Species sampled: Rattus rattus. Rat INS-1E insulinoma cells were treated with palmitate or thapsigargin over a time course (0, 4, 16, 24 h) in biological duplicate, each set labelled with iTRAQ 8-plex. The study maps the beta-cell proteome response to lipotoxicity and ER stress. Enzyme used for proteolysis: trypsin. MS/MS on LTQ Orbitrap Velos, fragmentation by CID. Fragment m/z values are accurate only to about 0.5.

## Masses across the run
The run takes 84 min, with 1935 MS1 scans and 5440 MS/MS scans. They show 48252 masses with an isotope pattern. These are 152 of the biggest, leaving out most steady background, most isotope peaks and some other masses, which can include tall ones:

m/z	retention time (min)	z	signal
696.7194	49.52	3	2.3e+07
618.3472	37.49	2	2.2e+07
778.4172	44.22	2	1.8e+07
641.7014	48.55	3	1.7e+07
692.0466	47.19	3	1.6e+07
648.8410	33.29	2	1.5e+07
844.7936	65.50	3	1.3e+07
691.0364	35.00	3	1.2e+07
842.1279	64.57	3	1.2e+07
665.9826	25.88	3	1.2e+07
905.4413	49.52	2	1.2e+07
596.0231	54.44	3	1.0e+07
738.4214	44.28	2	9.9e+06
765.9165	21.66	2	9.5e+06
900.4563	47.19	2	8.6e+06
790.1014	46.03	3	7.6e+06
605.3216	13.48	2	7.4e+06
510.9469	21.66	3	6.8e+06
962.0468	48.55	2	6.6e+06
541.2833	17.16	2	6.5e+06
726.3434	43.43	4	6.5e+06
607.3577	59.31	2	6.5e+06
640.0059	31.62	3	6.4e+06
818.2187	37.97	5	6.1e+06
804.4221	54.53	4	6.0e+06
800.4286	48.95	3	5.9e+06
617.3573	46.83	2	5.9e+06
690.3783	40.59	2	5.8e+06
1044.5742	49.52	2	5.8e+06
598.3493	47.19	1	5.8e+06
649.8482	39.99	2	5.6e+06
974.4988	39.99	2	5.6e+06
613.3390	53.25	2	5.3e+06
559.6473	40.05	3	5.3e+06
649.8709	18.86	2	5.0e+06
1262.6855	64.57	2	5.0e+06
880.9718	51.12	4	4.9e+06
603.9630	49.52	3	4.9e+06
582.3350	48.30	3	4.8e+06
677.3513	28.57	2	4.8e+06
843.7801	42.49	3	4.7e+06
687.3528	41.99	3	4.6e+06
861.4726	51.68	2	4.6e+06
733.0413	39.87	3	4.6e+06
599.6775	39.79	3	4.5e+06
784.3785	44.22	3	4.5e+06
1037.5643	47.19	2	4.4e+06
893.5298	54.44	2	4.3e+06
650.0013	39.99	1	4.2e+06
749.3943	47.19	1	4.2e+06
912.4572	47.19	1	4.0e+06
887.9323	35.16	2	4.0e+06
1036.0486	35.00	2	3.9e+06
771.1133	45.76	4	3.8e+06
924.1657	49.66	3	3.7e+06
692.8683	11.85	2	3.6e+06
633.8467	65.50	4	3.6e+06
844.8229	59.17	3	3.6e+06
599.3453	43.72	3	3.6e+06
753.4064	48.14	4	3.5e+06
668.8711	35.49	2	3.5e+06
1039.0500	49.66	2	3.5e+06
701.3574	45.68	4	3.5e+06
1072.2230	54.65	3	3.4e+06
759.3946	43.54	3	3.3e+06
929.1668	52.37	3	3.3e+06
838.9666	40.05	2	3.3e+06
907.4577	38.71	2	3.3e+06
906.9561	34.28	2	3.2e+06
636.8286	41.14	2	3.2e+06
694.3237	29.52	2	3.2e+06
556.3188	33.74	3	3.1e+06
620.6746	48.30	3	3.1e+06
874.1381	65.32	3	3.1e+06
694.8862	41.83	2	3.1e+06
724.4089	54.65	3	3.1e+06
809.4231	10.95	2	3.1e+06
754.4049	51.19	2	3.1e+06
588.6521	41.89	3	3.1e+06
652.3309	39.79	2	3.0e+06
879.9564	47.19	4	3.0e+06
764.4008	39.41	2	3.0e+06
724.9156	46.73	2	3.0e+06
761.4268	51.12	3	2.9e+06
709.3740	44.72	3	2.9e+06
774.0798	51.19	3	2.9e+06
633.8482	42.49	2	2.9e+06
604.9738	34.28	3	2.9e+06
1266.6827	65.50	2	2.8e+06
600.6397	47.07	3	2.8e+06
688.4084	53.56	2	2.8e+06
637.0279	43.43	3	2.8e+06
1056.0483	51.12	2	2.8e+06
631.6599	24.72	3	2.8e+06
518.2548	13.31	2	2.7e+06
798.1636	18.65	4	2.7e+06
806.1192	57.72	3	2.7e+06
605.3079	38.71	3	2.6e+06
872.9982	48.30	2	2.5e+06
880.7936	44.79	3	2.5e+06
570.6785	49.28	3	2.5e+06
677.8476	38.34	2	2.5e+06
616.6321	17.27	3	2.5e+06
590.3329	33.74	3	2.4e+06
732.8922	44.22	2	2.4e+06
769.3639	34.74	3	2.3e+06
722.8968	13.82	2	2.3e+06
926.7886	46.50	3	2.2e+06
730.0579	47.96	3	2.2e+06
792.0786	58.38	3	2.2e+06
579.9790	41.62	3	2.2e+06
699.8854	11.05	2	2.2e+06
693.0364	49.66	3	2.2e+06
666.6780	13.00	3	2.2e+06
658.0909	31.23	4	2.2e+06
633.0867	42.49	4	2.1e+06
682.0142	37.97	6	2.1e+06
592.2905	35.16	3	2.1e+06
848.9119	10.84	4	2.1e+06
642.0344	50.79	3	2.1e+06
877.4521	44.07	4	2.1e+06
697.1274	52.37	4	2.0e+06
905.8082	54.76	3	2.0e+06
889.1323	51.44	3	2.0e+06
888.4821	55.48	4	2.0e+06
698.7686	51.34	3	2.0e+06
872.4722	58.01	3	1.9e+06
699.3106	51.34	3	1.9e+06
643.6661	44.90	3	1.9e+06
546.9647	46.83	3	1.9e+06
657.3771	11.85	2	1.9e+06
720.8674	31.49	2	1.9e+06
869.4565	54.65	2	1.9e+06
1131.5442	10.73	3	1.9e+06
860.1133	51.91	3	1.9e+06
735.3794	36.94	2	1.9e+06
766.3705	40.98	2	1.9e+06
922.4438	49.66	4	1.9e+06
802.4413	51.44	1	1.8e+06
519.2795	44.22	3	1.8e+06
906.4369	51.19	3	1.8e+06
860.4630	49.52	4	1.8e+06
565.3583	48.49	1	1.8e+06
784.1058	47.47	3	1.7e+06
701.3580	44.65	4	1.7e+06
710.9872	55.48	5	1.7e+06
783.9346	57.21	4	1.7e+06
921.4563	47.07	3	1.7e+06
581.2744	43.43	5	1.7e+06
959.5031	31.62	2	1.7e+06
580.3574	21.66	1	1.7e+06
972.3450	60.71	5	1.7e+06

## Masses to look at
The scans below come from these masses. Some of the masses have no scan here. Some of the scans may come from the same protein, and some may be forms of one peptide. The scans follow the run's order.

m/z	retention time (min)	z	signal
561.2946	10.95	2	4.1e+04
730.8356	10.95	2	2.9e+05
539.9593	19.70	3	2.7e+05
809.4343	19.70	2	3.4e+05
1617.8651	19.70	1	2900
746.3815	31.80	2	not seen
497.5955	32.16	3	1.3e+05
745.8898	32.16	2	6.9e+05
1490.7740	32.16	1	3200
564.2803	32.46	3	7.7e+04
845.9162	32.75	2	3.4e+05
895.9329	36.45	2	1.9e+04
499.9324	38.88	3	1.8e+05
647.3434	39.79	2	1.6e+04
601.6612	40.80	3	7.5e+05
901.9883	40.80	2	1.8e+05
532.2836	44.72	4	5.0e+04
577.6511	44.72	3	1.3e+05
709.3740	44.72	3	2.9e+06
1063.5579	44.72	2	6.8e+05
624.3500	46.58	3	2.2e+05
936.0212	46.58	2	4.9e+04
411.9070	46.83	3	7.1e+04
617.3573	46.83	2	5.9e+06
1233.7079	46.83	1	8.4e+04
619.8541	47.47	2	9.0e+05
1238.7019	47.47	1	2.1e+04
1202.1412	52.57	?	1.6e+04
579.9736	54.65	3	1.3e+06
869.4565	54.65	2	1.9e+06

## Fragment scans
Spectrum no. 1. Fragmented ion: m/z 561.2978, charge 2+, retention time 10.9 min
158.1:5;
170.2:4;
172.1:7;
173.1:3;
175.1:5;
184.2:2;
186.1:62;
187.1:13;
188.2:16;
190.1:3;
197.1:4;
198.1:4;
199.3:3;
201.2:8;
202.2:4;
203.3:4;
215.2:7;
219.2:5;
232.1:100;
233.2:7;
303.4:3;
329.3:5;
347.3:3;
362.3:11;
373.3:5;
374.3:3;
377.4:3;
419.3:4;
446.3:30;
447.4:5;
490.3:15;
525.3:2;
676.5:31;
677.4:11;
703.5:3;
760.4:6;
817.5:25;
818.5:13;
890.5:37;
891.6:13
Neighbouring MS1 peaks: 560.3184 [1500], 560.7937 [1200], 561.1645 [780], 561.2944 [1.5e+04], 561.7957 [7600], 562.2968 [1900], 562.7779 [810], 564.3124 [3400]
Proposed sequence: (itraq8)-GGAADVDGR (prob. 0.99)
What each peak is:
158.1:5 <y1-NH3>;
170.2:4 <unassigned>;
172.1:7 <unassigned>;
173.1:3 <unassigned>;
175.1:5 <y1>;
184.2:2 <unassigned>;
186.1:62 <unassigned>;
187.1:13 <unassigned>;
188.2:16 <unassigned>;
190.1:3 <unassigned>;
197.1:4 <unassigned>;
198.1:4 <unassigned>;
199.3:3 <unassigned>;
201.2:8 <unassigned>;
202.2:4 <unassigned>;
203.3:4 <unassigned>;
215.2:7 <y2-NH3>;
219.2:5 <unassigned>;
232.1:100 <y2>;
233.2:7 <unassigned>;
303.4:3 <unassigned>;
329.3:5 <y3-H2O>;
347.3:3 <y3>;
362.3:11 <b1>;
373.3:5 <unassigned>;
374.3:3 <unassigned>;
377.4:3 <unassigned>;
419.3:4 <b2>;
446.3:30 <y4>;
447.4:5 <y4 13C>;
490.3:15 <b3>;
525.3:2 <unassigned>;
676.5:31 <b5>;
677.4:11 <b5 13C>;
703.5:3 <y7>;
760.4:6 <y8>;
817.5:25 <unassigned>;
818.5:13 <unassigned>;
890.5:37 <b7>;
891.6:13 <b7 13C>

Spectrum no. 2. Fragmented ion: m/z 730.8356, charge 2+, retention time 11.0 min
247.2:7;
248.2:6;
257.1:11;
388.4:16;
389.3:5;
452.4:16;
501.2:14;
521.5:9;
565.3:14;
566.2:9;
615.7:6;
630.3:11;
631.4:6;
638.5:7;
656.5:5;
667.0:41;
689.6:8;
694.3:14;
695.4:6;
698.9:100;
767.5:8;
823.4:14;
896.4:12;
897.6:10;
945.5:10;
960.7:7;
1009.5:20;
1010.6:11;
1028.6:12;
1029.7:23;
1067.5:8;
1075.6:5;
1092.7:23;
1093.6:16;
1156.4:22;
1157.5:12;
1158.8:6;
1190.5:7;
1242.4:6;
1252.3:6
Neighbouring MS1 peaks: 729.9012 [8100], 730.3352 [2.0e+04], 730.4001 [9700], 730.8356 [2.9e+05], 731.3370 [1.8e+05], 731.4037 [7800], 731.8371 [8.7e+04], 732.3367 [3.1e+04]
Proposed sequence: (itraq8)-M(ox)SVEEQM(ox)DR (prob. 0.99)
What each peak is:
247.2:7 <unassigned>;
248.2:6 <unassigned>;
257.1:11 <unassigned>;
388.4:16 <unassigned>;
389.3:5 <unassigned>;
452.4:16 <b1>;
501.2:14 <unassigned>;
521.5:9 <b2-H2O>;
565.3:14 <y4>;
566.2:9 <unassigned>;
615.7:6 <unassigned>;
630.3:11 <unassigned>;
631.4:6 <unassigned>;
638.5:7 <b3>;
656.5:5 <unassigned>;
667.0:41 <unassigned>;
689.6:8 <unassigned>;
694.3:14 <y5>;
695.4:6 <y5 13C>;
698.9:100 <unassigned>;
767.5:8 <b4>;
823.4:14 <y6>;
896.4:12 <b5>;
897.6:10 <unassigned>;
945.5:10 <unassigned>;
960.7:7 <unassigned>;
1009.5:20 <y8>;
1010.6:11 <y8 13C>;
1028.6:12 <unassigned>;
1029.7:23 <unassigned>;
1067.5:8 <unassigned>;
1075.6:5 <unassigned>;
1092.7:23 <unassigned>;
1093.6:16 <unassigned>;
1156.4:22 <unassigned>;
1157.5:12 <unassigned>;
1158.8:6 <unassigned>;
1190.5:7 <unassigned>;
1242.4:6 <unassigned>;
1252.3:6 <unassigned>

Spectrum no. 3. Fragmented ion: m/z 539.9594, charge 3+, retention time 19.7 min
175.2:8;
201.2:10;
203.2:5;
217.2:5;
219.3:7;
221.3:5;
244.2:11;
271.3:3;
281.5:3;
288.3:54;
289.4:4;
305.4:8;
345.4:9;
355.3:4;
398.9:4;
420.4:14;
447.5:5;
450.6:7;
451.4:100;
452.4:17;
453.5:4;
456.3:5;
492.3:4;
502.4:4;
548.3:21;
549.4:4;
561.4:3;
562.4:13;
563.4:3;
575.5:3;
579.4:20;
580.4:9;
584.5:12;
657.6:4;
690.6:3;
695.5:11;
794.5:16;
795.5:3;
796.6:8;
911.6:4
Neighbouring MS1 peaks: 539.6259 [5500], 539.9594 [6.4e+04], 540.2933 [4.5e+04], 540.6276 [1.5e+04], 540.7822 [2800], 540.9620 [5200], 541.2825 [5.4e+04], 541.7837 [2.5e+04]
Proposed sequence: (itraq8)-DQFTDQQK(itraq8) (prob. 0.99)
What each peak is:
175.2:8 <unassigned>;
201.2:10 <unassigned>;
203.2:5 <unassigned>;
217.2:5 <unassigned>;
219.3:7 <unassigned>;
221.3:5 <unassigned>;
244.2:11 <unassigned>;
271.3:3 <unassigned>;
281.5:3 <unassigned>;
288.3:54 <unassigned>;
289.4:4 <unassigned>;
305.4:8 <unassigned>;
345.4:9 <unassigned>;
355.3:4 <unassigned>;
398.9:4 <b4(2+)>;
420.4:14 <b1>;
447.5:5 <b5-H2O(2+)>;
450.6:7 <unassigned>;
451.4:100 <y1>;
452.4:17 <y1 13C>;
453.5:4 <unassigned>;
456.3:5 <b5(2+)>;
492.3:4 <unassigned>;
502.4:4 <unassigned>;
548.3:21 <b2>;
549.4:4 <b2 13C>;
561.4:3 <y2-H2O>;
562.4:13 <y2-NH3>;
563.4:3 <y2-NH3 13C>;
575.5:3 <b7-H2O(2+)>;
579.4:20 <y2>;
580.4:9 <y2 13C>;
584.5:12 <b7(2+)>;
657.6:4 <unassigned>;
690.6:3 <y3-NH3>;
695.5:11 <b3>;
794.5:16 <unassigned>;
795.5:3 <unassigned>;
796.6:8 <b4>;
911.6:4 <b5>

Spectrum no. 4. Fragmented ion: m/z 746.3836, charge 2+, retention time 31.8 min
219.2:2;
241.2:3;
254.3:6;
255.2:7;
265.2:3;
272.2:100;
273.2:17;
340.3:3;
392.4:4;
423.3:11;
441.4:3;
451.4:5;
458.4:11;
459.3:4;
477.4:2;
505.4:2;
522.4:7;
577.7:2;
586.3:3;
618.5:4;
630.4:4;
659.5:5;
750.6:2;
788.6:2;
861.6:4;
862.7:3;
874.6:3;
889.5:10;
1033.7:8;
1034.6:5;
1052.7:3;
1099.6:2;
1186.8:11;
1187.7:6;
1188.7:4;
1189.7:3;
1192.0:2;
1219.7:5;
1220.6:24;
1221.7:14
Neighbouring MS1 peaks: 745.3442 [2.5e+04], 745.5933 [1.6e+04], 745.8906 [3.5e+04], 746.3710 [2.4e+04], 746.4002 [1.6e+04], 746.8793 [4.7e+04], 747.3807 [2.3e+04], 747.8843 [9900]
Proposed sequence: (itraq8)-SLLN(deam)EGDGEPR (prob. 0.85)
What each peak is:
219.2:2 <unassigned>;
241.2:3 <unassigned>;
254.3:6 <y2-H2O>;
255.2:7 <y2-NH3>;
265.2:3 <unassigned>;
272.2:100 <y2>;
273.2:17 <unassigned>;
340.3:3 <unassigned>;
392.4:4 <b1>;
423.3:11 <unassigned>;
441.4:3 <y4-NH3>;
451.4:5 <unassigned>;
458.4:11 <y4>;
459.3:4 <y4 13C>;
477.4:2 <a2>;
505.4:2 <b2>;
522.4:7 <unassigned>;
577.7:2 <unassigned>;
586.3:3 <unassigned>;
618.5:4 <b3>;
630.4:4 <y6>;
659.5:5 <unassigned>;
750.6:2 <unassigned>;
788.6:2 <unassigned>;
861.6:4 <unassigned>;
862.7:3 <unassigned>;
874.6:3 <y8>;
889.5:10 <unassigned>;
1033.7:8 <unassigned>;
1034.6:5 <b7>;
1052.7:3 <unassigned>;
1099.6:2 <unassigned>;
1186.8:11 <unassigned>;
1187.7:6 <unassigned>;
1188.7:4 <unassigned>;
1189.7:3 <unassigned>;
1192.0:2 <unassigned>;
1219.7:5 <unassigned>;
1220.6:24 <b9>;
1221.7:14 <b9 13C>

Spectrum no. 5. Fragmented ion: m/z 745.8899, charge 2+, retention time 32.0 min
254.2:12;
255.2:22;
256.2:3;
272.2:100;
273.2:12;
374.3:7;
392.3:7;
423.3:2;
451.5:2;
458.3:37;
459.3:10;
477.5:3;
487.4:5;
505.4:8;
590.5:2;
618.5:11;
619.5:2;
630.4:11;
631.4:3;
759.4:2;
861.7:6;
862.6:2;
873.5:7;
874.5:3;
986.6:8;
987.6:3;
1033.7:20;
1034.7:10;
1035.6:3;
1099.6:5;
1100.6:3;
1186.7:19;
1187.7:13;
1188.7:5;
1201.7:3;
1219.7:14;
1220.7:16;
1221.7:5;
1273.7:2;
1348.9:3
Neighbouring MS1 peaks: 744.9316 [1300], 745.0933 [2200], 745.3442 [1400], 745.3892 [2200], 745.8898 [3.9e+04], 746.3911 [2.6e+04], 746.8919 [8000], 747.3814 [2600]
Relative to scan 4, the neutral mass is about 0.99 Da lighter. The peaks in common include that scan's b1, b2, b3, y2, y4 and y6.
Proposed sequence: (itraq8)-SLLNEGDGEPR (prob. 0.99)
What each peak is:
254.2:12 <y2-H2O>;
255.2:22 <y2-NH3>;
256.2:3 <unassigned>;
272.2:100 <y2>;
273.2:12 <unassigned>;
374.3:7 <unassigned>;
392.3:7 <b1>;
423.3:2 <unassigned>;
451.5:2 <unassigned>;
458.3:37 <y4>;
459.3:10 <y4 13C>;
477.5:3 <a2>;
487.4:5 <b2-H2O>;
505.4:8 <b2>;
590.5:2 <a3>;
618.5:11 <b3>;
619.5:2 <b3 13C>;
630.4:11 <y6>;
631.4:3 <y6 13C>;
759.4:2 <y7>;
861.7:6 <b5>;
862.6:2 <b5 13C>;
873.5:7 <y8>;
874.5:3 <y8 13C>;
986.6:8 <y9>;
987.6:3 <y9 13C>;
1033.7:20 <b7>;
1034.7:10 <b7 13C>;
1035.6:3 <unassigned>;
1099.6:5 <y10>;
1100.6:3 <y10 13C>;
1186.7:19 <unassigned>;
1187.7:13 <unassigned>;
1188.7:5 <unassigned>;
1201.7:3 <b9-H2O>;
1219.7:14 <b9>;
1220.7:16 <unassigned>;
1221.7:5 <unassigned>;
1273.7:2 <unassigned>;
1348.9:3 <unassigned>

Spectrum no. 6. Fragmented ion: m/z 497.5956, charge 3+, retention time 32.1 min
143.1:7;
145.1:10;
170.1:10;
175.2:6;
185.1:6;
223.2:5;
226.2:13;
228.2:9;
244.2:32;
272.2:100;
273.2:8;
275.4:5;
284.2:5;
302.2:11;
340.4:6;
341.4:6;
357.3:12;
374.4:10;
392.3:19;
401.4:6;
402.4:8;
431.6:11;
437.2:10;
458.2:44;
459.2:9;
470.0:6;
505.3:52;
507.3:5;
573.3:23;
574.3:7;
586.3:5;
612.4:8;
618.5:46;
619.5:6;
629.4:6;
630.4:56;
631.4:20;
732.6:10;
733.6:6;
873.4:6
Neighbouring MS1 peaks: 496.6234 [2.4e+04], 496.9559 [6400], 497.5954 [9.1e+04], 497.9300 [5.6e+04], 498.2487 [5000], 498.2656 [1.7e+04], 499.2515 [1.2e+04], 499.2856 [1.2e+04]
Same neutral mass as scan 5, in a different charge state and at about the same time. The peaks in common include scan 5's b1, b2, b3, y2, y4, y6 and y8.
Proposed sequence: (itraq8)-SLLNEGDGEPR (prob. 0.99)
What each peak is:
143.1:7 <unassigned>;
145.1:10 <unassigned>;
170.1:10 <unassigned>;
175.2:6 <y1>;
185.1:6 <unassigned>;
223.2:5 <unassigned>;
226.2:13 <unassigned>;
228.2:9 <unassigned>;
244.2:32 <unassigned>;
272.2:100 <y2>;
273.2:8 <unassigned>;
275.4:5 <unassigned>;
284.2:5 <unassigned>;
302.2:11 <unassigned>;
340.4:6 <unassigned>;
341.4:6 <unassigned>;
357.3:12 <unassigned>;
374.4:10 <unassigned>;
392.3:19 <b1>;
401.4:6 <y3>;
402.4:8 <unassigned>;
431.6:11 <b5(2+)>;
437.2:10 <y8(2+)>;
458.2:44 <y4>;
459.2:9 <y4 13C>;
470.0:6 <unassigned>;
505.3:52 <b2>;
507.3:5 <unassigned>;
573.3:23 <y5>;
574.3:7 <y5 13C>;
586.3:5 <unassigned>;
612.4:8 <unassigned>;
618.5:46 <b3>;
619.5:6 <b3 13C>;
629.4:6 <unassigned>;
630.4:56 <y6>;
631.4:20 <y6 13C>;
732.6:10 <b4>;
733.6:6 <b4 13C>;
873.4:6 <y8>

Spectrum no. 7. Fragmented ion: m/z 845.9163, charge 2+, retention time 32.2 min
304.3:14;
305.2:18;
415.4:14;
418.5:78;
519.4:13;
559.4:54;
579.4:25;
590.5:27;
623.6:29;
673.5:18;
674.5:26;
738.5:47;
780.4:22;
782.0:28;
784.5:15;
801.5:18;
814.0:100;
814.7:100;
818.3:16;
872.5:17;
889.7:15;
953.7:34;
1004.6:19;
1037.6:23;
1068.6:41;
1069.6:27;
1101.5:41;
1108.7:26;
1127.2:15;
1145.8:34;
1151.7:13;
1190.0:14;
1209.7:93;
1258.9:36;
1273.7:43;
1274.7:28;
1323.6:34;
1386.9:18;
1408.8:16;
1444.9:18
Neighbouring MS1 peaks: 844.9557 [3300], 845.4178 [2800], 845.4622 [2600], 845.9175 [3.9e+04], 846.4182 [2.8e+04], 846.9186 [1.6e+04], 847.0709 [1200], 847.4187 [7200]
Proposed sequence: (itraq8)-ITATM(ox)DDM(ox)LSTR (prob. 0.90)
What each peak is:
304.3:14 <unassigned>;
305.2:18 <unassigned>;
415.4:14 <unassigned>;
418.5:78 <b1>;
519.4:13 <b2>;
559.4:54 <unassigned>;
579.4:25 <unassigned>;
590.5:27 <b3>;
623.6:29 <y5>;
673.5:18 <b4-H2O>;
674.5:26 <unassigned>;
738.5:47 <y6>;
780.4:22 <unassigned>;
782.0:28 <unassigned>;
784.5:15 <unassigned>;
801.5:18 <unassigned>;
814.0:100 <unassigned>;
814.7:100 <unassigned>;
818.3:16 <unassigned>;
872.5:17 <unassigned>;
889.7:15 <unassigned>;
953.7:34 <b6>;
1004.6:19 <unassigned>;
1037.6:23 <unassigned>;
1068.6:41 <b7>;
1069.6:27 <b7 13C>;
1101.5:41 <y9>;
1108.7:26 <unassigned>;
1127.2:15 <unassigned>;
1145.8:34 <unassigned>;
1151.7:13 <unassigned>;
1190.0:14 <unassigned>;
1209.7:93 <unassigned>;
1258.9:36 <unassigned>;
1273.7:43 <y11>;
1274.7:28 <y11 13C>;
1323.6:34 <unassigned>;
1386.9:18 <unassigned>;
1408.8:16 <unassigned>;
1444.9:18 <unassigned>

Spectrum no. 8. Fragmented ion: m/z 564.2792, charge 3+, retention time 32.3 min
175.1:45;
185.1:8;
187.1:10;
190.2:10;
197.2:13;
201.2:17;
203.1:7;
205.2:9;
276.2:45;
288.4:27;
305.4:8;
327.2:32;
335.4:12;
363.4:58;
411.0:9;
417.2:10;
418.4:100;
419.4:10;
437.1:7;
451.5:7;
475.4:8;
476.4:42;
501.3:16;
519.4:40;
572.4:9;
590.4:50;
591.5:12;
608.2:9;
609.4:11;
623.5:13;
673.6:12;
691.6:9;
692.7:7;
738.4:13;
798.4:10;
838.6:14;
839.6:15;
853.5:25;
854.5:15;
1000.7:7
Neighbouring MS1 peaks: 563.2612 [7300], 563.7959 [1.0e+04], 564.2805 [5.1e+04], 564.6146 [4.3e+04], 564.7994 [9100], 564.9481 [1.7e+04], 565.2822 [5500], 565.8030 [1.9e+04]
The same neutral mass as scan 7, at another charge and at about the same time. Recurring here: that scan's b1, b2, b3, y5 and y6.
Proposed sequence: (itraq8)-ITATM(ox)DDM(ox)LSTR (prob. 0.99)
What each peak is:
175.1:45 <y1>;
185.1:8 <unassigned>;
187.1:10 <unassigned>;
190.2:10 <unassigned>;
197.2:13 <unassigned>;
201.2:17 <unassigned>;
203.1:7 <unassigned>;
205.2:9 <unassigned>;
276.2:45 <y2>;
288.4:27 <unassigned>;
305.4:8 <unassigned>;
327.2:32 <unassigned>;
335.4:12 <unassigned>;
363.4:58 <y3>;
411.0:9 <unassigned>;
417.2:10 <unassigned>;
418.4:100 <b1>;
419.4:10 <b1 13C>;
437.1:7 <unassigned>;
451.5:7 <unassigned>;
475.4:8 <unassigned>;
476.4:42 <y4>;
501.3:16 <unassigned>;
519.4:40 <b2>;
572.4:9 <b3-H2O>;
590.4:50 <b3>;
591.5:12 <b3 13C>;
608.2:9 <b8(2+)>;
609.4:11 <unassigned>;
623.5:13 <y5>;
673.6:12 <b4-H2O>;
691.6:9 <b4>;
692.7:7 <unassigned>;
738.4:13 <y6>;
798.4:10 <unassigned>;
838.6:14 <b5>;
839.6:15 <unassigned>;
853.5:25 <y7>;
854.5:15 <y7 13C>;
1000.7:7 <y8>

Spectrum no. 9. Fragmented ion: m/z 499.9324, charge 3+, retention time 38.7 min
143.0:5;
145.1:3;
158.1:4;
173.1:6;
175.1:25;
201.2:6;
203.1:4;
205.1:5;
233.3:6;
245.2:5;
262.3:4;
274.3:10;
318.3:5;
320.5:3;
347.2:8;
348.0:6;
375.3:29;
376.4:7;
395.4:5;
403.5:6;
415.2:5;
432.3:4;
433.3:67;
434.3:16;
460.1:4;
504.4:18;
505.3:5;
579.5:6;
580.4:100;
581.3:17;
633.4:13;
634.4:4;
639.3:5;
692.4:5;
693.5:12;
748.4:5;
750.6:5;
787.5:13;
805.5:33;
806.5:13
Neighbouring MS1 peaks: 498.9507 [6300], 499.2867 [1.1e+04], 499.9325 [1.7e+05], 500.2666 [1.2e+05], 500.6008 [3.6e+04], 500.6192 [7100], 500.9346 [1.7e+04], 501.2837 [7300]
Proposed sequence: (itraq8)-QFLGDEETVR (prob. 0.99)
What each peak is:
143.0:5 <unassigned>;
145.1:3 <unassigned>;
158.1:4 <y1-NH3>;
173.1:6 <unassigned>;
175.1:25 <y1>;
201.2:6 <unassigned>;
203.1:4 <unassigned>;
205.1:5 <unassigned>;
233.3:6 <unassigned>;
245.2:5 <unassigned>;
262.3:4 <unassigned>;
274.3:10 <y2>;
318.3:5 <unassigned>;
320.5:3 <unassigned>;
347.2:8 <unassigned>;
348.0:6 <unassigned>;
375.3:29 <y3>;
376.4:7 <y3 13C>;
395.4:5 <unassigned>;
403.5:6 <y7(2+)>;
415.2:5 <unassigned>;
432.3:4 <unassigned>;
433.3:67 <b1 or b5(2+)>;
434.3:16 <unassigned>;
460.1:4 <unassigned>;
504.4:18 <y4>;
505.3:5 <y4 13C>;
579.5:6 <unassigned>;
580.4:100 <b2>;
581.3:17 <b2 13C>;
633.4:13 <y5>;
634.4:4 <y5 13C>;
639.3:5 <unassigned>;
692.4:5 <unassigned>;
693.5:12 <b3>;
748.4:5 <y6>;
750.6:5 <b4>;
787.5:13 <y7-H2O>;
805.5:33 <y7>;
806.5:13 <y7 13C>

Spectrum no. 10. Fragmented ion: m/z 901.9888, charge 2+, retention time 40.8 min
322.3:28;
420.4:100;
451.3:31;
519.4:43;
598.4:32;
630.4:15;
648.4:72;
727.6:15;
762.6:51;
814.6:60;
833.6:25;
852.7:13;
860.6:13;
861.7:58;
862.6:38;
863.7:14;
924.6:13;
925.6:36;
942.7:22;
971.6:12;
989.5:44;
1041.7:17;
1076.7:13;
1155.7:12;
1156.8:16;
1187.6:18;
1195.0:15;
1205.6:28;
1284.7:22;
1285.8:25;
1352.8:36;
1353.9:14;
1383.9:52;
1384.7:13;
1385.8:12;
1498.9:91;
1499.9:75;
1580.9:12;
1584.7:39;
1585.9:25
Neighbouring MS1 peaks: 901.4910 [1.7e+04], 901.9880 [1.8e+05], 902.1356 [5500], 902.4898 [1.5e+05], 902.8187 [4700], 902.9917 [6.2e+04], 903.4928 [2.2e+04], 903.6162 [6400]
Proposed sequence: (itraq8)-DVENVQSEFK(itraq8) (prob. 0.99)
What each peak is:
322.3:28 <unassigned>;
420.4:100 <b1>;
451.3:31 <y1>;
519.4:43 <b2>;
598.4:32 <y2>;
630.4:15 <b3-H2O>;
648.4:72 <b3>;
727.6:15 <y3>;
762.6:51 <b4>;
814.6:60 <y4>;
833.6:25 <a5>;
852.7:13 <unassigned>;
860.6:13 <unassigned>;
861.7:58 <b5>;
862.6:38 <b5 13C>;
863.7:14 <unassigned>;
924.6:13 <y5-H2O>;
925.6:36 <unassigned>;
942.7:22 <y5>;
971.6:12 <b6-H2O>;
989.5:44 <b6>;
1041.7:17 <y6>;
1076.7:13 <b7>;
1155.7:12 <y7>;
1156.8:16 <unassigned>;
1187.6:18 <b8-H2O>;
1195.0:15 <unassigned>;
1205.6:28 <b8>;
1284.7:22 <y8>;
1285.8:25 <unassigned>;
1352.8:36 <b9>;
1353.9:14 <b9 13C>;
1383.9:52 <y9>;
1384.7:13 <y9 13C>;
1385.8:12 <unassigned>;
1498.9:91 <unassigned>;
1499.9:75 <unassigned>;
1580.9:12 <unassigned>;
1584.7:39 <unassigned>;
1585.9:25 <unassigned>

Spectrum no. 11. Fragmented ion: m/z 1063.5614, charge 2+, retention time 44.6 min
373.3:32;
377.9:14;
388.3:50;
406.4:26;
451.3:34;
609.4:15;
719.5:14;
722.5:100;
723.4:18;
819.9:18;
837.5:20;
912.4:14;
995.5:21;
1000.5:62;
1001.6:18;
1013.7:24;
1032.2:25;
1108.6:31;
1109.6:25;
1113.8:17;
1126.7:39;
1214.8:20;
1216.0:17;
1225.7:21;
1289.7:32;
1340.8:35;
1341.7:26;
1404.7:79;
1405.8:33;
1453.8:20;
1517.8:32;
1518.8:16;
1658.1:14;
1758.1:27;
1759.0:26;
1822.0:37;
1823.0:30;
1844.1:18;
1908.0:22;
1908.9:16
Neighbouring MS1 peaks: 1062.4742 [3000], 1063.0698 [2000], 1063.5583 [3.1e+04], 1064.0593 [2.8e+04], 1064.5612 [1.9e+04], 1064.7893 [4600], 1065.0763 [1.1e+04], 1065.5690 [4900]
Proposed sequence: (itraq8)-TTEM(ox)ETIYDLGTK(itraq8) (prob. 0.99)
What each peak is:
373.3:32 <unassigned>;
377.9:14 <unassigned>;
388.3:50 <unassigned>;
406.4:26 <b1>;
451.3:34 <y1>;
609.4:15 <y3>;
719.5:14 <unassigned>;
722.5:100 <y4>;
723.4:18 <y4 13C>;
819.9:18 <unassigned>;
837.5:20 <y5>;
912.4:14 <b5>;
995.5:21 <b6-H2O>;
1000.5:62 <y6>;
1001.6:18 <y6 13C>;
1013.7:24 <b6>;
1032.2:25 <unassigned>;
1108.6:31 <b7-H2O>;
1109.6:25 <b7-H2O 13C>;
1113.8:17 <y7>;
1126.7:39 <b7>;
1214.8:20 <y8>;
1216.0:17 <y8 13C>;
1225.7:21 <unassigned>;
1289.7:32 <b8>;
1340.8:35 <unassigned>;
1341.7:26 <unassigned>;
1404.7:79 <b9>;
1405.8:33 <b9 13C>;
1453.8:20 <unassigned>;
1517.8:32 <b10>;
1518.8:16 <b10 13C>;
1658.1:14 <unassigned>;
1758.1:27 <unassigned>;
1759.0:26 <unassigned>;
1822.0:37 <unassigned>;
1823.0:30 <unassigned>;
1844.1:18 <unassigned>;
1908.0:22 <unassigned>;
1908.9:16 <unassigned>

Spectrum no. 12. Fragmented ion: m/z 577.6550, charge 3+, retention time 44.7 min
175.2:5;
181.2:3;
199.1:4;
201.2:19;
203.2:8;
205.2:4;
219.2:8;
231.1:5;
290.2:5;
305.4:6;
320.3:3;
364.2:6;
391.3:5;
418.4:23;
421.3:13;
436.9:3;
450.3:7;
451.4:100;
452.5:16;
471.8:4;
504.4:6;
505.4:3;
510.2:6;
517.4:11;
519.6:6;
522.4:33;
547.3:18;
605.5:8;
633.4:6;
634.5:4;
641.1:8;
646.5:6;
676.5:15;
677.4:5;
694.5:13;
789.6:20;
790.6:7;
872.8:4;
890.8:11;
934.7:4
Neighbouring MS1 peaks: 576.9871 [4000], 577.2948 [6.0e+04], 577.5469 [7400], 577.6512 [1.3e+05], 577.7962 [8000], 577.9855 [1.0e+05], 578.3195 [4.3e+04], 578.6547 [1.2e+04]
Proposed sequence: (itraq8)-LEEITM(ox)DGAK(itraq8) (prob. 0.98)
What each peak is:
175.2:5 <unassigned>;
181.2:3 <unassigned>;
199.1:4 <unassigned>;
201.2:19 <unassigned>;
203.2:8 <unassigned>;
205.2:4 <unassigned>;
219.2:8 <unassigned>;
231.1:5 <unassigned>;
290.2:5 <unassigned>;
305.4:6 <unassigned>;
320.3:3 <unassigned>;
364.2:6 <unassigned>;
391.3:5 <unassigned>;
418.4:23 <b1>;
421.3:13 <y5(2+)>;
436.9:3 <b5-H2O(2+)>;
450.3:7 <unassigned>;
451.4:100 <y1>;
452.5:16 <y1 13C>;
471.8:4 <y6(2+)>;
504.4:6 <y2-H2O>;
505.4:3 <unassigned>;
510.2:6 <unassigned>;
517.4:11 <unassigned>;
519.6:6 <unassigned>;
522.4:33 <y2>;
547.3:18 <b2>;
605.5:8 <b8(2+)>;
633.4:6 <unassigned>;
634.5:4 <unassigned>;
641.1:8 <b9(2+)>;
646.5:6 <unassigned>;
676.5:15 <b3>;
677.4:5 <unassigned>;
694.5:13 <y4>;
789.6:20 <b4>;
790.6:7 <b4 13C>;
872.8:4 <unassigned>;
890.8:11 <unassigned>;
934.7:4 <unassigned>

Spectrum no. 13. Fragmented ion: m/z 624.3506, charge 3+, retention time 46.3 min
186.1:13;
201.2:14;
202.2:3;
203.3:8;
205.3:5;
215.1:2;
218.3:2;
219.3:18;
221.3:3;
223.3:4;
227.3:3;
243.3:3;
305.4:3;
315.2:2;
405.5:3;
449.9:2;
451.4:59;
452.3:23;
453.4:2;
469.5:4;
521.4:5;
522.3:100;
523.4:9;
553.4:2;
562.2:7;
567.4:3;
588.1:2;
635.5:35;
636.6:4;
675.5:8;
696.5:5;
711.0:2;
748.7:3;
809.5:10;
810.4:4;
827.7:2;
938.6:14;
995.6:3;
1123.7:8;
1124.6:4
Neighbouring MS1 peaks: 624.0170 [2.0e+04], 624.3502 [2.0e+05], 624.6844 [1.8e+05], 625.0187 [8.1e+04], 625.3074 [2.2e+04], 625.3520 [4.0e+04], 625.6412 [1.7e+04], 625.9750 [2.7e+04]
Proposed sequence: (itraq8)-M(ox)DELEGQLLAK(itraq8) (prob. 0.99)
What each peak is:
186.1:13 <unassigned>;
201.2:14 <unassigned>;
202.2:3 <unassigned>;
203.3:8 <unassigned>;
205.3:5 <unassigned>;
215.1:2 <unassigned>;
218.3:2 <unassigned>;
219.3:18 <unassigned>;
221.3:3 <unassigned>;
223.3:4 <unassigned>;
227.3:3 <unassigned>;
243.3:3 <unassigned>;
305.4:3 <unassigned>;
315.2:2 <unassigned>;
405.5:3 <unassigned>;
449.9:2 <unassigned>;
451.4:59 <y1>;
452.3:23 <unassigned>;
453.4:2 <unassigned>;
469.5:4 <unassigned>;
521.4:5 <unassigned>;
522.3:100 <y2>;
523.4:9 <y2 13C>;
553.4:2 <unassigned>;
562.2:7 <unassigned>;
567.4:3 <b2>;
588.1:2 <unassigned>;
635.5:35 <y3>;
636.6:4 <y3 13C>;
675.5:8 <b9(2+)>;
696.5:5 <b3>;
711.0:2 <unassigned>;
748.7:3 <y4>;
809.5:10 <b4>;
810.4:4 <b4 13C>;
827.7:2 <unassigned>;
938.6:14 <b5>;
995.6:3 <b6>;
1123.7:8 <b7>;
1124.6:4 <b7 13C>

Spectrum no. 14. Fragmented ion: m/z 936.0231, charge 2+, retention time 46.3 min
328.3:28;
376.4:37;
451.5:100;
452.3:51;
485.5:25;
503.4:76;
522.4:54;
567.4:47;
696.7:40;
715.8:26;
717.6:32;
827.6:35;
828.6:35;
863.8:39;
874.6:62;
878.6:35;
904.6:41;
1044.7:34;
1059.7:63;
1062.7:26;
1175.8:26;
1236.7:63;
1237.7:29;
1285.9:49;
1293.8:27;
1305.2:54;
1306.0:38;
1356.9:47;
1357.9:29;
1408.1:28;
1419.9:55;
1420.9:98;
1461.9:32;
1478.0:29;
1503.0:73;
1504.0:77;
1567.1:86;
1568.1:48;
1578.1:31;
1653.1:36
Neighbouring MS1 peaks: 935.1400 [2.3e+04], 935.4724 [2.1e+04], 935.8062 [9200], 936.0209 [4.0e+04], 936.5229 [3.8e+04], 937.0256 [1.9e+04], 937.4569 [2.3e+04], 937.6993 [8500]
The same neutral mass as scan 13, at another charge and at about the same time. The peaks in common include that scan's b2, y1 and y2.
Proposed sequence: (itraq8)-M(ox)DELEGQLLAK(itraq8) (prob. 0.99)
What each peak is:
328.3:28 <unassigned>;
376.4:37 <unassigned>;
451.5:100 <y1>;
452.3:51 <unassigned>;
485.5:25 <unassigned>;
503.4:76 <unassigned>;
522.4:54 <y2>;
567.4:47 <b2>;
696.7:40 <unassigned>;
715.8:26 <unassigned>;
717.6:32 <unassigned>;
827.6:35 <unassigned>;
828.6:35 <unassigned>;
863.8:39 <unassigned>;
874.6:62 <unassigned>;
878.6:35 <unassigned>;
904.6:41 <unassigned>;
1044.7:34 <unassigned>;
1059.7:63 <unassigned>;
1062.7:26 <y7>;
1175.8:26 <y8>;
1236.7:63 <b8>;
1237.7:29 <b8 13C>;
1285.9:49 <unassigned>;
1293.8:27 <unassigned>;
1305.2:54 <y9>;
1306.0:38 <unassigned>;
1356.9:47 <unassigned>;
1357.9:29 <unassigned>;
1408.1:28 <unassigned>;
1419.9:55 <y10>;
1420.9:98 <b10>;
1461.9:32 <unassigned>;
1478.0:29 <unassigned>;
1503.0:73 <unassigned>;
1504.0:77 <unassigned>;
1567.1:86 <unassigned>;
1568.1:48 <unassigned>;
1578.1:31 <unassigned>;
1653.1:36 <unassigned>

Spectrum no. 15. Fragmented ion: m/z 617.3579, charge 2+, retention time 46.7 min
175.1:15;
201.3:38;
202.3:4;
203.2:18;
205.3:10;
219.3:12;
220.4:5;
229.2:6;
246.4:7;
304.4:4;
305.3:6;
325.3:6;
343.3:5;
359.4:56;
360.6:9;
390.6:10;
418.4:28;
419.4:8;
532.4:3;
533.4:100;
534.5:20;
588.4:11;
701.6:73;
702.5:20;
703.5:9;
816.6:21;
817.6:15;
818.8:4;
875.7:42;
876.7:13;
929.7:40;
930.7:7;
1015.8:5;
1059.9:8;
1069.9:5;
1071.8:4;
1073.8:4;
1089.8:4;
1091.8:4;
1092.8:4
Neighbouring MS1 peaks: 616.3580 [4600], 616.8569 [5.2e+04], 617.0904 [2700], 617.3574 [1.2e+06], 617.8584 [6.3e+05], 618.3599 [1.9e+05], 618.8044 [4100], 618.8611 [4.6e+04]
Proposed sequence: (itraq8)-LDLNDLAR (prob. 0.99)
What each peak is:
175.1:15 <y1>;
201.3:38 <unassigned>;
202.3:4 <unassigned>;
203.2:18 <unassigned>;
205.3:10 <unassigned>;
219.3:12 <unassigned>;
220.4:5 <unassigned>;
229.2:6 <y2-NH3>;
246.4:7 <y2>;
304.4:4 <unassigned>;
305.3:6 <unassigned>;
325.3:6 <unassigned>;
343.3:5 <unassigned>;
359.4:56 <y3>;
360.6:9 <y3 13C>;
390.6:10 <a1>;
418.4:28 <b1>;
419.4:8 <b1 13C>;
532.4:3 <unassigned>;
533.4:100 <b2>;
534.5:20 <b2 13C>;
588.4:11 <y5>;
701.6:73 <y6>;
702.5:20 <y6 13C>;
703.5:9 <unassigned>;
816.6:21 <y7>;
817.6:15 <unassigned>;
818.8:4 <unassigned>;
875.7:42 <b5>;
876.7:13 <b5 13C>;
929.7:40 <unassigned>;
930.7:7 <unassigned>;
1015.8:5 <unassigned>;
1059.9:8 <b7>;
1069.9:5 <unassigned>;
1071.8:4 <unassigned>;
1073.8:4 <unassigned>;
1089.8:4 <unassigned>;
1091.8:4 <unassigned>;
1092.8:4 <unassigned>

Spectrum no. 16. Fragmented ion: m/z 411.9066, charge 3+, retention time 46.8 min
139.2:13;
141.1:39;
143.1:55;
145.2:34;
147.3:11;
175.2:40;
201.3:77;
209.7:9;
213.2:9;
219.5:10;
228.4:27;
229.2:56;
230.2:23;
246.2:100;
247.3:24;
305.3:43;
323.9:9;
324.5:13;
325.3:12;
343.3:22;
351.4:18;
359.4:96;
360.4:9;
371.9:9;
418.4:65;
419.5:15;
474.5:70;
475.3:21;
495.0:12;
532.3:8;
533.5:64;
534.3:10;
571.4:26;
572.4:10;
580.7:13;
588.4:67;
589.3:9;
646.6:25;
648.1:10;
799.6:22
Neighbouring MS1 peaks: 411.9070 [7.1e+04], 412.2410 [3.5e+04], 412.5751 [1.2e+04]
Same neutral mass as scan 15, at another charge and at about the same time. The peaks in common include that scan's b1, b2, y1, y2, y3 and y5.
Proposed sequence: (itraq8)-LDLNDLAR (prob. 0.99)
What each peak is:
139.2:13 <unassigned>;
141.1:39 <unassigned>;
143.1:55 <unassigned>;
145.2:34 <unassigned>;
147.3:11 <unassigned>;
175.2:40 <y1>;
201.3:77 <unassigned>;
209.7:9 <unassigned>;
213.2:9 <unassigned>;
219.5:10 <unassigned>;
228.4:27 <y2-H2O>;
229.2:56 <unassigned>;
230.2:23 <unassigned>;
246.2:100 <y2>;
247.3:24 <unassigned>;
305.3:43 <unassigned>;
323.9:9 <unassigned>;
324.5:13 <unassigned>;
325.3:12 <unassigned>;
343.3:22 <unassigned>;
351.4:18 <y6(2+)>;
359.4:96 <y3>;
360.4:9 <y3 13C>;
371.9:9 <b4-H2O(2+)>;
418.4:65 <b1>;
419.5:15 <b1 13C>;
474.5:70 <y4>;
475.3:21 <y4 13C>;
495.0:12 <b6(2+)>;
532.3:8 <unassigned>;
533.5:64 <b2>;
534.3:10 <b2 13C>;
571.4:26 <unassigned>;
572.4:10 <unassigned>;
580.7:13 <unassigned>;
588.4:67 <y5>;
589.3:9 <y5 13C>;
646.6:25 <b3>;
648.1:10 <unassigned>;
799.6:22 <unassigned>

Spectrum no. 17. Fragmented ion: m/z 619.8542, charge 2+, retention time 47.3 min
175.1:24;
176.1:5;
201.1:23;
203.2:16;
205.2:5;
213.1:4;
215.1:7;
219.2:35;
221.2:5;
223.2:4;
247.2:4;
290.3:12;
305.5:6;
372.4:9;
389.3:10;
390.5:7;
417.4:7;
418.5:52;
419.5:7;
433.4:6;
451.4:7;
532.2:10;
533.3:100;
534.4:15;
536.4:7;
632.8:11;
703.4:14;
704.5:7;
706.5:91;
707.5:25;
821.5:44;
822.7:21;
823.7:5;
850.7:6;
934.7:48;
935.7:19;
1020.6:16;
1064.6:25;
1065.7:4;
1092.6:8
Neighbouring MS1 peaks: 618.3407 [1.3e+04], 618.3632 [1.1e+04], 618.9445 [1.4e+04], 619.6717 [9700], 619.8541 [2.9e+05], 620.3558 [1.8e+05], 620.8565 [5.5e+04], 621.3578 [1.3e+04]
Proposed sequence: (itraq8)-IDVAFVDR (prob. 0.99)
What each peak is:
175.1:24 <y1>;
176.1:5 <unassigned>;
201.1:23 <unassigned>;
203.2:16 <unassigned>;
205.2:5 <unassigned>;
213.1:4 <unassigned>;
215.1:7 <unassigned>;
219.2:35 <unassigned>;
221.2:5 <unassigned>;
223.2:4 <unassigned>;
247.2:4 <unassigned>;
290.3:12 <y2>;
305.5:6 <unassigned>;
372.4:9 <y3-NH3>;
389.3:10 <y3>;
390.5:7 <unassigned>;
417.4:7 <unassigned>;
418.5:52 <b1>;
419.5:7 <b1 13C>;
433.4:6 <unassigned>;
451.4:7 <unassigned>;
532.2:10 <unassigned>;
533.3:100 <b2>;
534.4:15 <b2 13C>;
536.4:7 <y4>;
632.8:11 <b3>;
703.4:14 <b4>;
704.5:7 <b4 13C>;
706.5:91 <y6>;
707.5:25 <y6 13C>;
821.5:44 <y7>;
822.7:21 <y7 13C>;
823.7:5 <unassigned>;
850.7:6 <b5>;
934.7:48 <unassigned>;
935.7:19 <unassigned>;
1020.6:16 <unassigned>;
1064.6:25 <b7>;
1065.7:4 <b7 13C>;
1092.6:8 <unassigned>

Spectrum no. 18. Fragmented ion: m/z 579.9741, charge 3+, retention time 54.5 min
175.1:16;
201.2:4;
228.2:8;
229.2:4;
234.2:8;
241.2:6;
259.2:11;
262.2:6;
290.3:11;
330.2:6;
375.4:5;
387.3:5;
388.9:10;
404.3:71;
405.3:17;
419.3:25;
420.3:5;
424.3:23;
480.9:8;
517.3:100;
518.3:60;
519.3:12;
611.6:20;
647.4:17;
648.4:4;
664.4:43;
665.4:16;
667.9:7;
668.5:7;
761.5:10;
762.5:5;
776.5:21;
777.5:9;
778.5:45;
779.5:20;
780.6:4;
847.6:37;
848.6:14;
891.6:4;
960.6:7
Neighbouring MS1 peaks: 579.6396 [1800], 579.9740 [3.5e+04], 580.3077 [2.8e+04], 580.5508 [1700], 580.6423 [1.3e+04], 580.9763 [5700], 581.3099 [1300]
Proposed sequence: (itraq8)-NVEEAINFINDR (prob. 0.99)
What each peak is:
175.1:16 <y1>;
201.2:4 <unassigned>;
228.2:8 <unassigned>;
229.2:4 <unassigned>;
234.2:8 <unassigned>;
241.2:6 <unassigned>;
259.2:11 <y4(2+)>;
262.2:6 <unassigned>;
290.3:11 <y2>;
330.2:6 <unassigned>;
375.4:5 <unassigned>;
387.3:5 <y3-NH3>;
388.9:10 <b4(2+)>;
404.3:71 <y3>;
405.3:17 <y3 13C>;
419.3:25 <b1>;
420.3:5 <b1 13C>;
424.3:23 <b5(2+)>;
480.9:8 <b6(2+)>;
517.3:100 <y4>;
518.3:60 <unassigned>;
519.3:12 <unassigned>;
611.6:20 <b8(2+)>;
647.4:17 <b3>;
648.4:4 <b3 13C>;
664.4:43 <y5>;
665.4:16 <y5 13C>;
667.9:7 <b9(2+)>;
668.5:7 <unassigned>;
761.5:10 <unassigned>;
762.5:5 <unassigned>;
776.5:21 <b4>;
777.5:9 <b4 13C>;
778.5:45 <y6>;
779.5:20 <y6 13C>;
780.6:4 <unassigned>;
847.6:37 <b5>;
848.6:14 <b5 13C>;
891.6:4 <y7>;
960.6:7 <b6>

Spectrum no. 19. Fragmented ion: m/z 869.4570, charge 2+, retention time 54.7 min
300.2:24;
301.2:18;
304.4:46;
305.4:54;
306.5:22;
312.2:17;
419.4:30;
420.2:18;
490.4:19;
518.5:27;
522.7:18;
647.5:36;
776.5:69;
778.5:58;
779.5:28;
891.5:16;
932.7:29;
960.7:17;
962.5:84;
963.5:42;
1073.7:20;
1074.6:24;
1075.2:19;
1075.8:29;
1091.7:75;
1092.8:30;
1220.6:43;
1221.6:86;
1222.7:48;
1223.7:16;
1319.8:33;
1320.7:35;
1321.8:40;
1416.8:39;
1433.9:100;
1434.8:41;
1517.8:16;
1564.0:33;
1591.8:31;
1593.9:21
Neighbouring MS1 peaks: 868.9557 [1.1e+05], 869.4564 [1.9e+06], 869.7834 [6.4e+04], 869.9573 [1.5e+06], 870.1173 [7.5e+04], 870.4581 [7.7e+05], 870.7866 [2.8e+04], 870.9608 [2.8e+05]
Same neutral mass as scan 18, at another charge and at about the same time. Shared peaks include that scan's b1, b3, b4, b6, y6 and y7.
Proposed sequence: (itraq8)-NVEEAINFINDR (prob. 0.99)
What each peak is:
300.2:24 <unassigned>;
301.2:18 <unassigned>;
304.4:46 <unassigned>;
305.4:54 <unassigned>;
306.5:22 <unassigned>;
312.2:17 <unassigned>;
419.4:30 <b1>;
420.2:18 <unassigned>;
490.4:19 <a2>;
518.5:27 <b2>;
522.7:18 <unassigned>;
647.5:36 <b3>;
776.5:69 <b4>;
778.5:58 <y6>;
779.5:28 <y6 13C>;
891.5:16 <y7>;
932.7:29 <a6>;
960.7:17 <b6>;
962.5:84 <y8>;
963.5:42 <y8 13C>;
1073.7:20 <y9-H2O>;
1074.6:24 <b7>;
1075.2:19 <unassigned>;
1075.8:29 <unassigned>;
1091.7:75 <y9>;
1092.8:30 <y9 13C>;
1220.6:43 <y10>;
1221.6:86 <b8>;
1222.7:48 <b8 13C>;
1223.7:16 <unassigned>;
1319.8:33 <y11>;
1320.7:35 <unassigned>;
1321.8:40 <unassigned>;
1416.8:39 <unassigned>;
1433.9:100 <unassigned>;
1434.8:41 <unassigned>;
1517.8:16 <unassigned>;
1564.0:33 <b11>;
1591.8:31 <unassigned>;
1593.9:21 <unassigned>

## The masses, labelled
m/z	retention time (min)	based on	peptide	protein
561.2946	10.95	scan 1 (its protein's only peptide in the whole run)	(itraq8)-GGAADVDGR	Afdn (rests on one peptide)
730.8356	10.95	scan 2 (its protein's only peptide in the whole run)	(itraq8)-M(ox)SVEEQM(ox)DR	Plekha6 (rests on one peptide)
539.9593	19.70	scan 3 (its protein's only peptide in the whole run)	(itraq8)-DQFTDQQK(itraq8)	Myo1b (rests on one peptide)
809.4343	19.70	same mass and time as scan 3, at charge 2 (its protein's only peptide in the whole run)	(itraq8)-DQFTDQQK(itraq8)	Myo1b (rests on one peptide)
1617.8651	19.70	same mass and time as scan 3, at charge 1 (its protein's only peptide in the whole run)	(itraq8)-DQFTDQQK(itraq8)	Myo1b (rests on one peptide)
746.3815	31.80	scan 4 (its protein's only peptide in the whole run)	(itraq8)-SLLN(deam)EGDGEPR	Armt1 (rests on one peptide)
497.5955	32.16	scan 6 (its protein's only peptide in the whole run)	(itraq8)-SLLNEGDGEPR	Armt1 (rests on one peptide)
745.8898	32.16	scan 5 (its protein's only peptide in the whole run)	(itraq8)-SLLNEGDGEPR	Armt1 (rests on one peptide)
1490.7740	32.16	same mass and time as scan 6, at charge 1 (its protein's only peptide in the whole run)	(itraq8)-SLLNEGDGEPR	Armt1 (rests on one peptide)
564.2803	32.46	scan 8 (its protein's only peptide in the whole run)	(itraq8)-ITATM(ox)DDM(ox)LSTR	Arid1a (rests on one peptide)
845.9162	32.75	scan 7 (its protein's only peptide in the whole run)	(itraq8)-ITATM(ox)DDM(ox)LSTR	Arid1a (rests on one peptide)
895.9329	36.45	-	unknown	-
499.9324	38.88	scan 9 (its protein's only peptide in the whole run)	(itraq8)-QFLGDEETVR	Pgam1 (rests on one peptide)
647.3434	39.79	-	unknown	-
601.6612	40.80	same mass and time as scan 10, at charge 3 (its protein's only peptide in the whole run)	(itraq8)-DVENVQSEFK(itraq8)	Trim5 (rests on one peptide)
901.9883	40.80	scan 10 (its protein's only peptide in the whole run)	(itraq8)-DVENVQSEFK(itraq8)	Trim5 (rests on one peptide)
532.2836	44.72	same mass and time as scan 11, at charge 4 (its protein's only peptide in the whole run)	(itraq8)-TTEM(ox)ETIYDLGTK(itraq8)	Ruvbl2 (rests on one peptide)
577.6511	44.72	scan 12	(itraq8)-LEEITM(ox)DGAK(itraq8)	Nop56
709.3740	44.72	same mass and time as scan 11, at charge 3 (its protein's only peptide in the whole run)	(itraq8)-TTEM(ox)ETIYDLGTK(itraq8)	Ruvbl2 (rests on one peptide)
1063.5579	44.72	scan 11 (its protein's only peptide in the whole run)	(itraq8)-TTEM(ox)ETIYDLGTK(itraq8)	Ruvbl2 (rests on one peptide)
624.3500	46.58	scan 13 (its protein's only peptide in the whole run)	(itraq8)-M(ox)DELEGQLLAK(itraq8)	Nptxr (rests on one peptide)
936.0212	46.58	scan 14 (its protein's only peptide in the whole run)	(itraq8)-M(ox)DELEGQLLAK(itraq8)	Nptxr (rests on one peptide)
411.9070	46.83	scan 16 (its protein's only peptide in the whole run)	(itraq8)-LDLNDLAR	Scgn (rests on one peptide)
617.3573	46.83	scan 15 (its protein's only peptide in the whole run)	(itraq8)-LDLNDLAR	Scgn (rests on one peptide)
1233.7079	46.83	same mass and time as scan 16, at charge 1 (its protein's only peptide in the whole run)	(itraq8)-LDLNDLAR	Scgn (rests on one peptide)
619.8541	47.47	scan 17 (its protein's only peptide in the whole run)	(itraq8)-IDVAFVDR	Trip13 (rests on one peptide)
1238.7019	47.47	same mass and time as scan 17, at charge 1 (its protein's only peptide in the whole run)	(itraq8)-IDVAFVDR	Trip13 (rests on one peptide)
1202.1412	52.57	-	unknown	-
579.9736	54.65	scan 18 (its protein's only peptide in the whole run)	(itraq8)-NVEEAINFINDR	Aldh3a2 (rests on one peptide)
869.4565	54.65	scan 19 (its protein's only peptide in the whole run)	(itraq8)-NVEEAINFINDR	Aldh3a2 (rests on one peptide)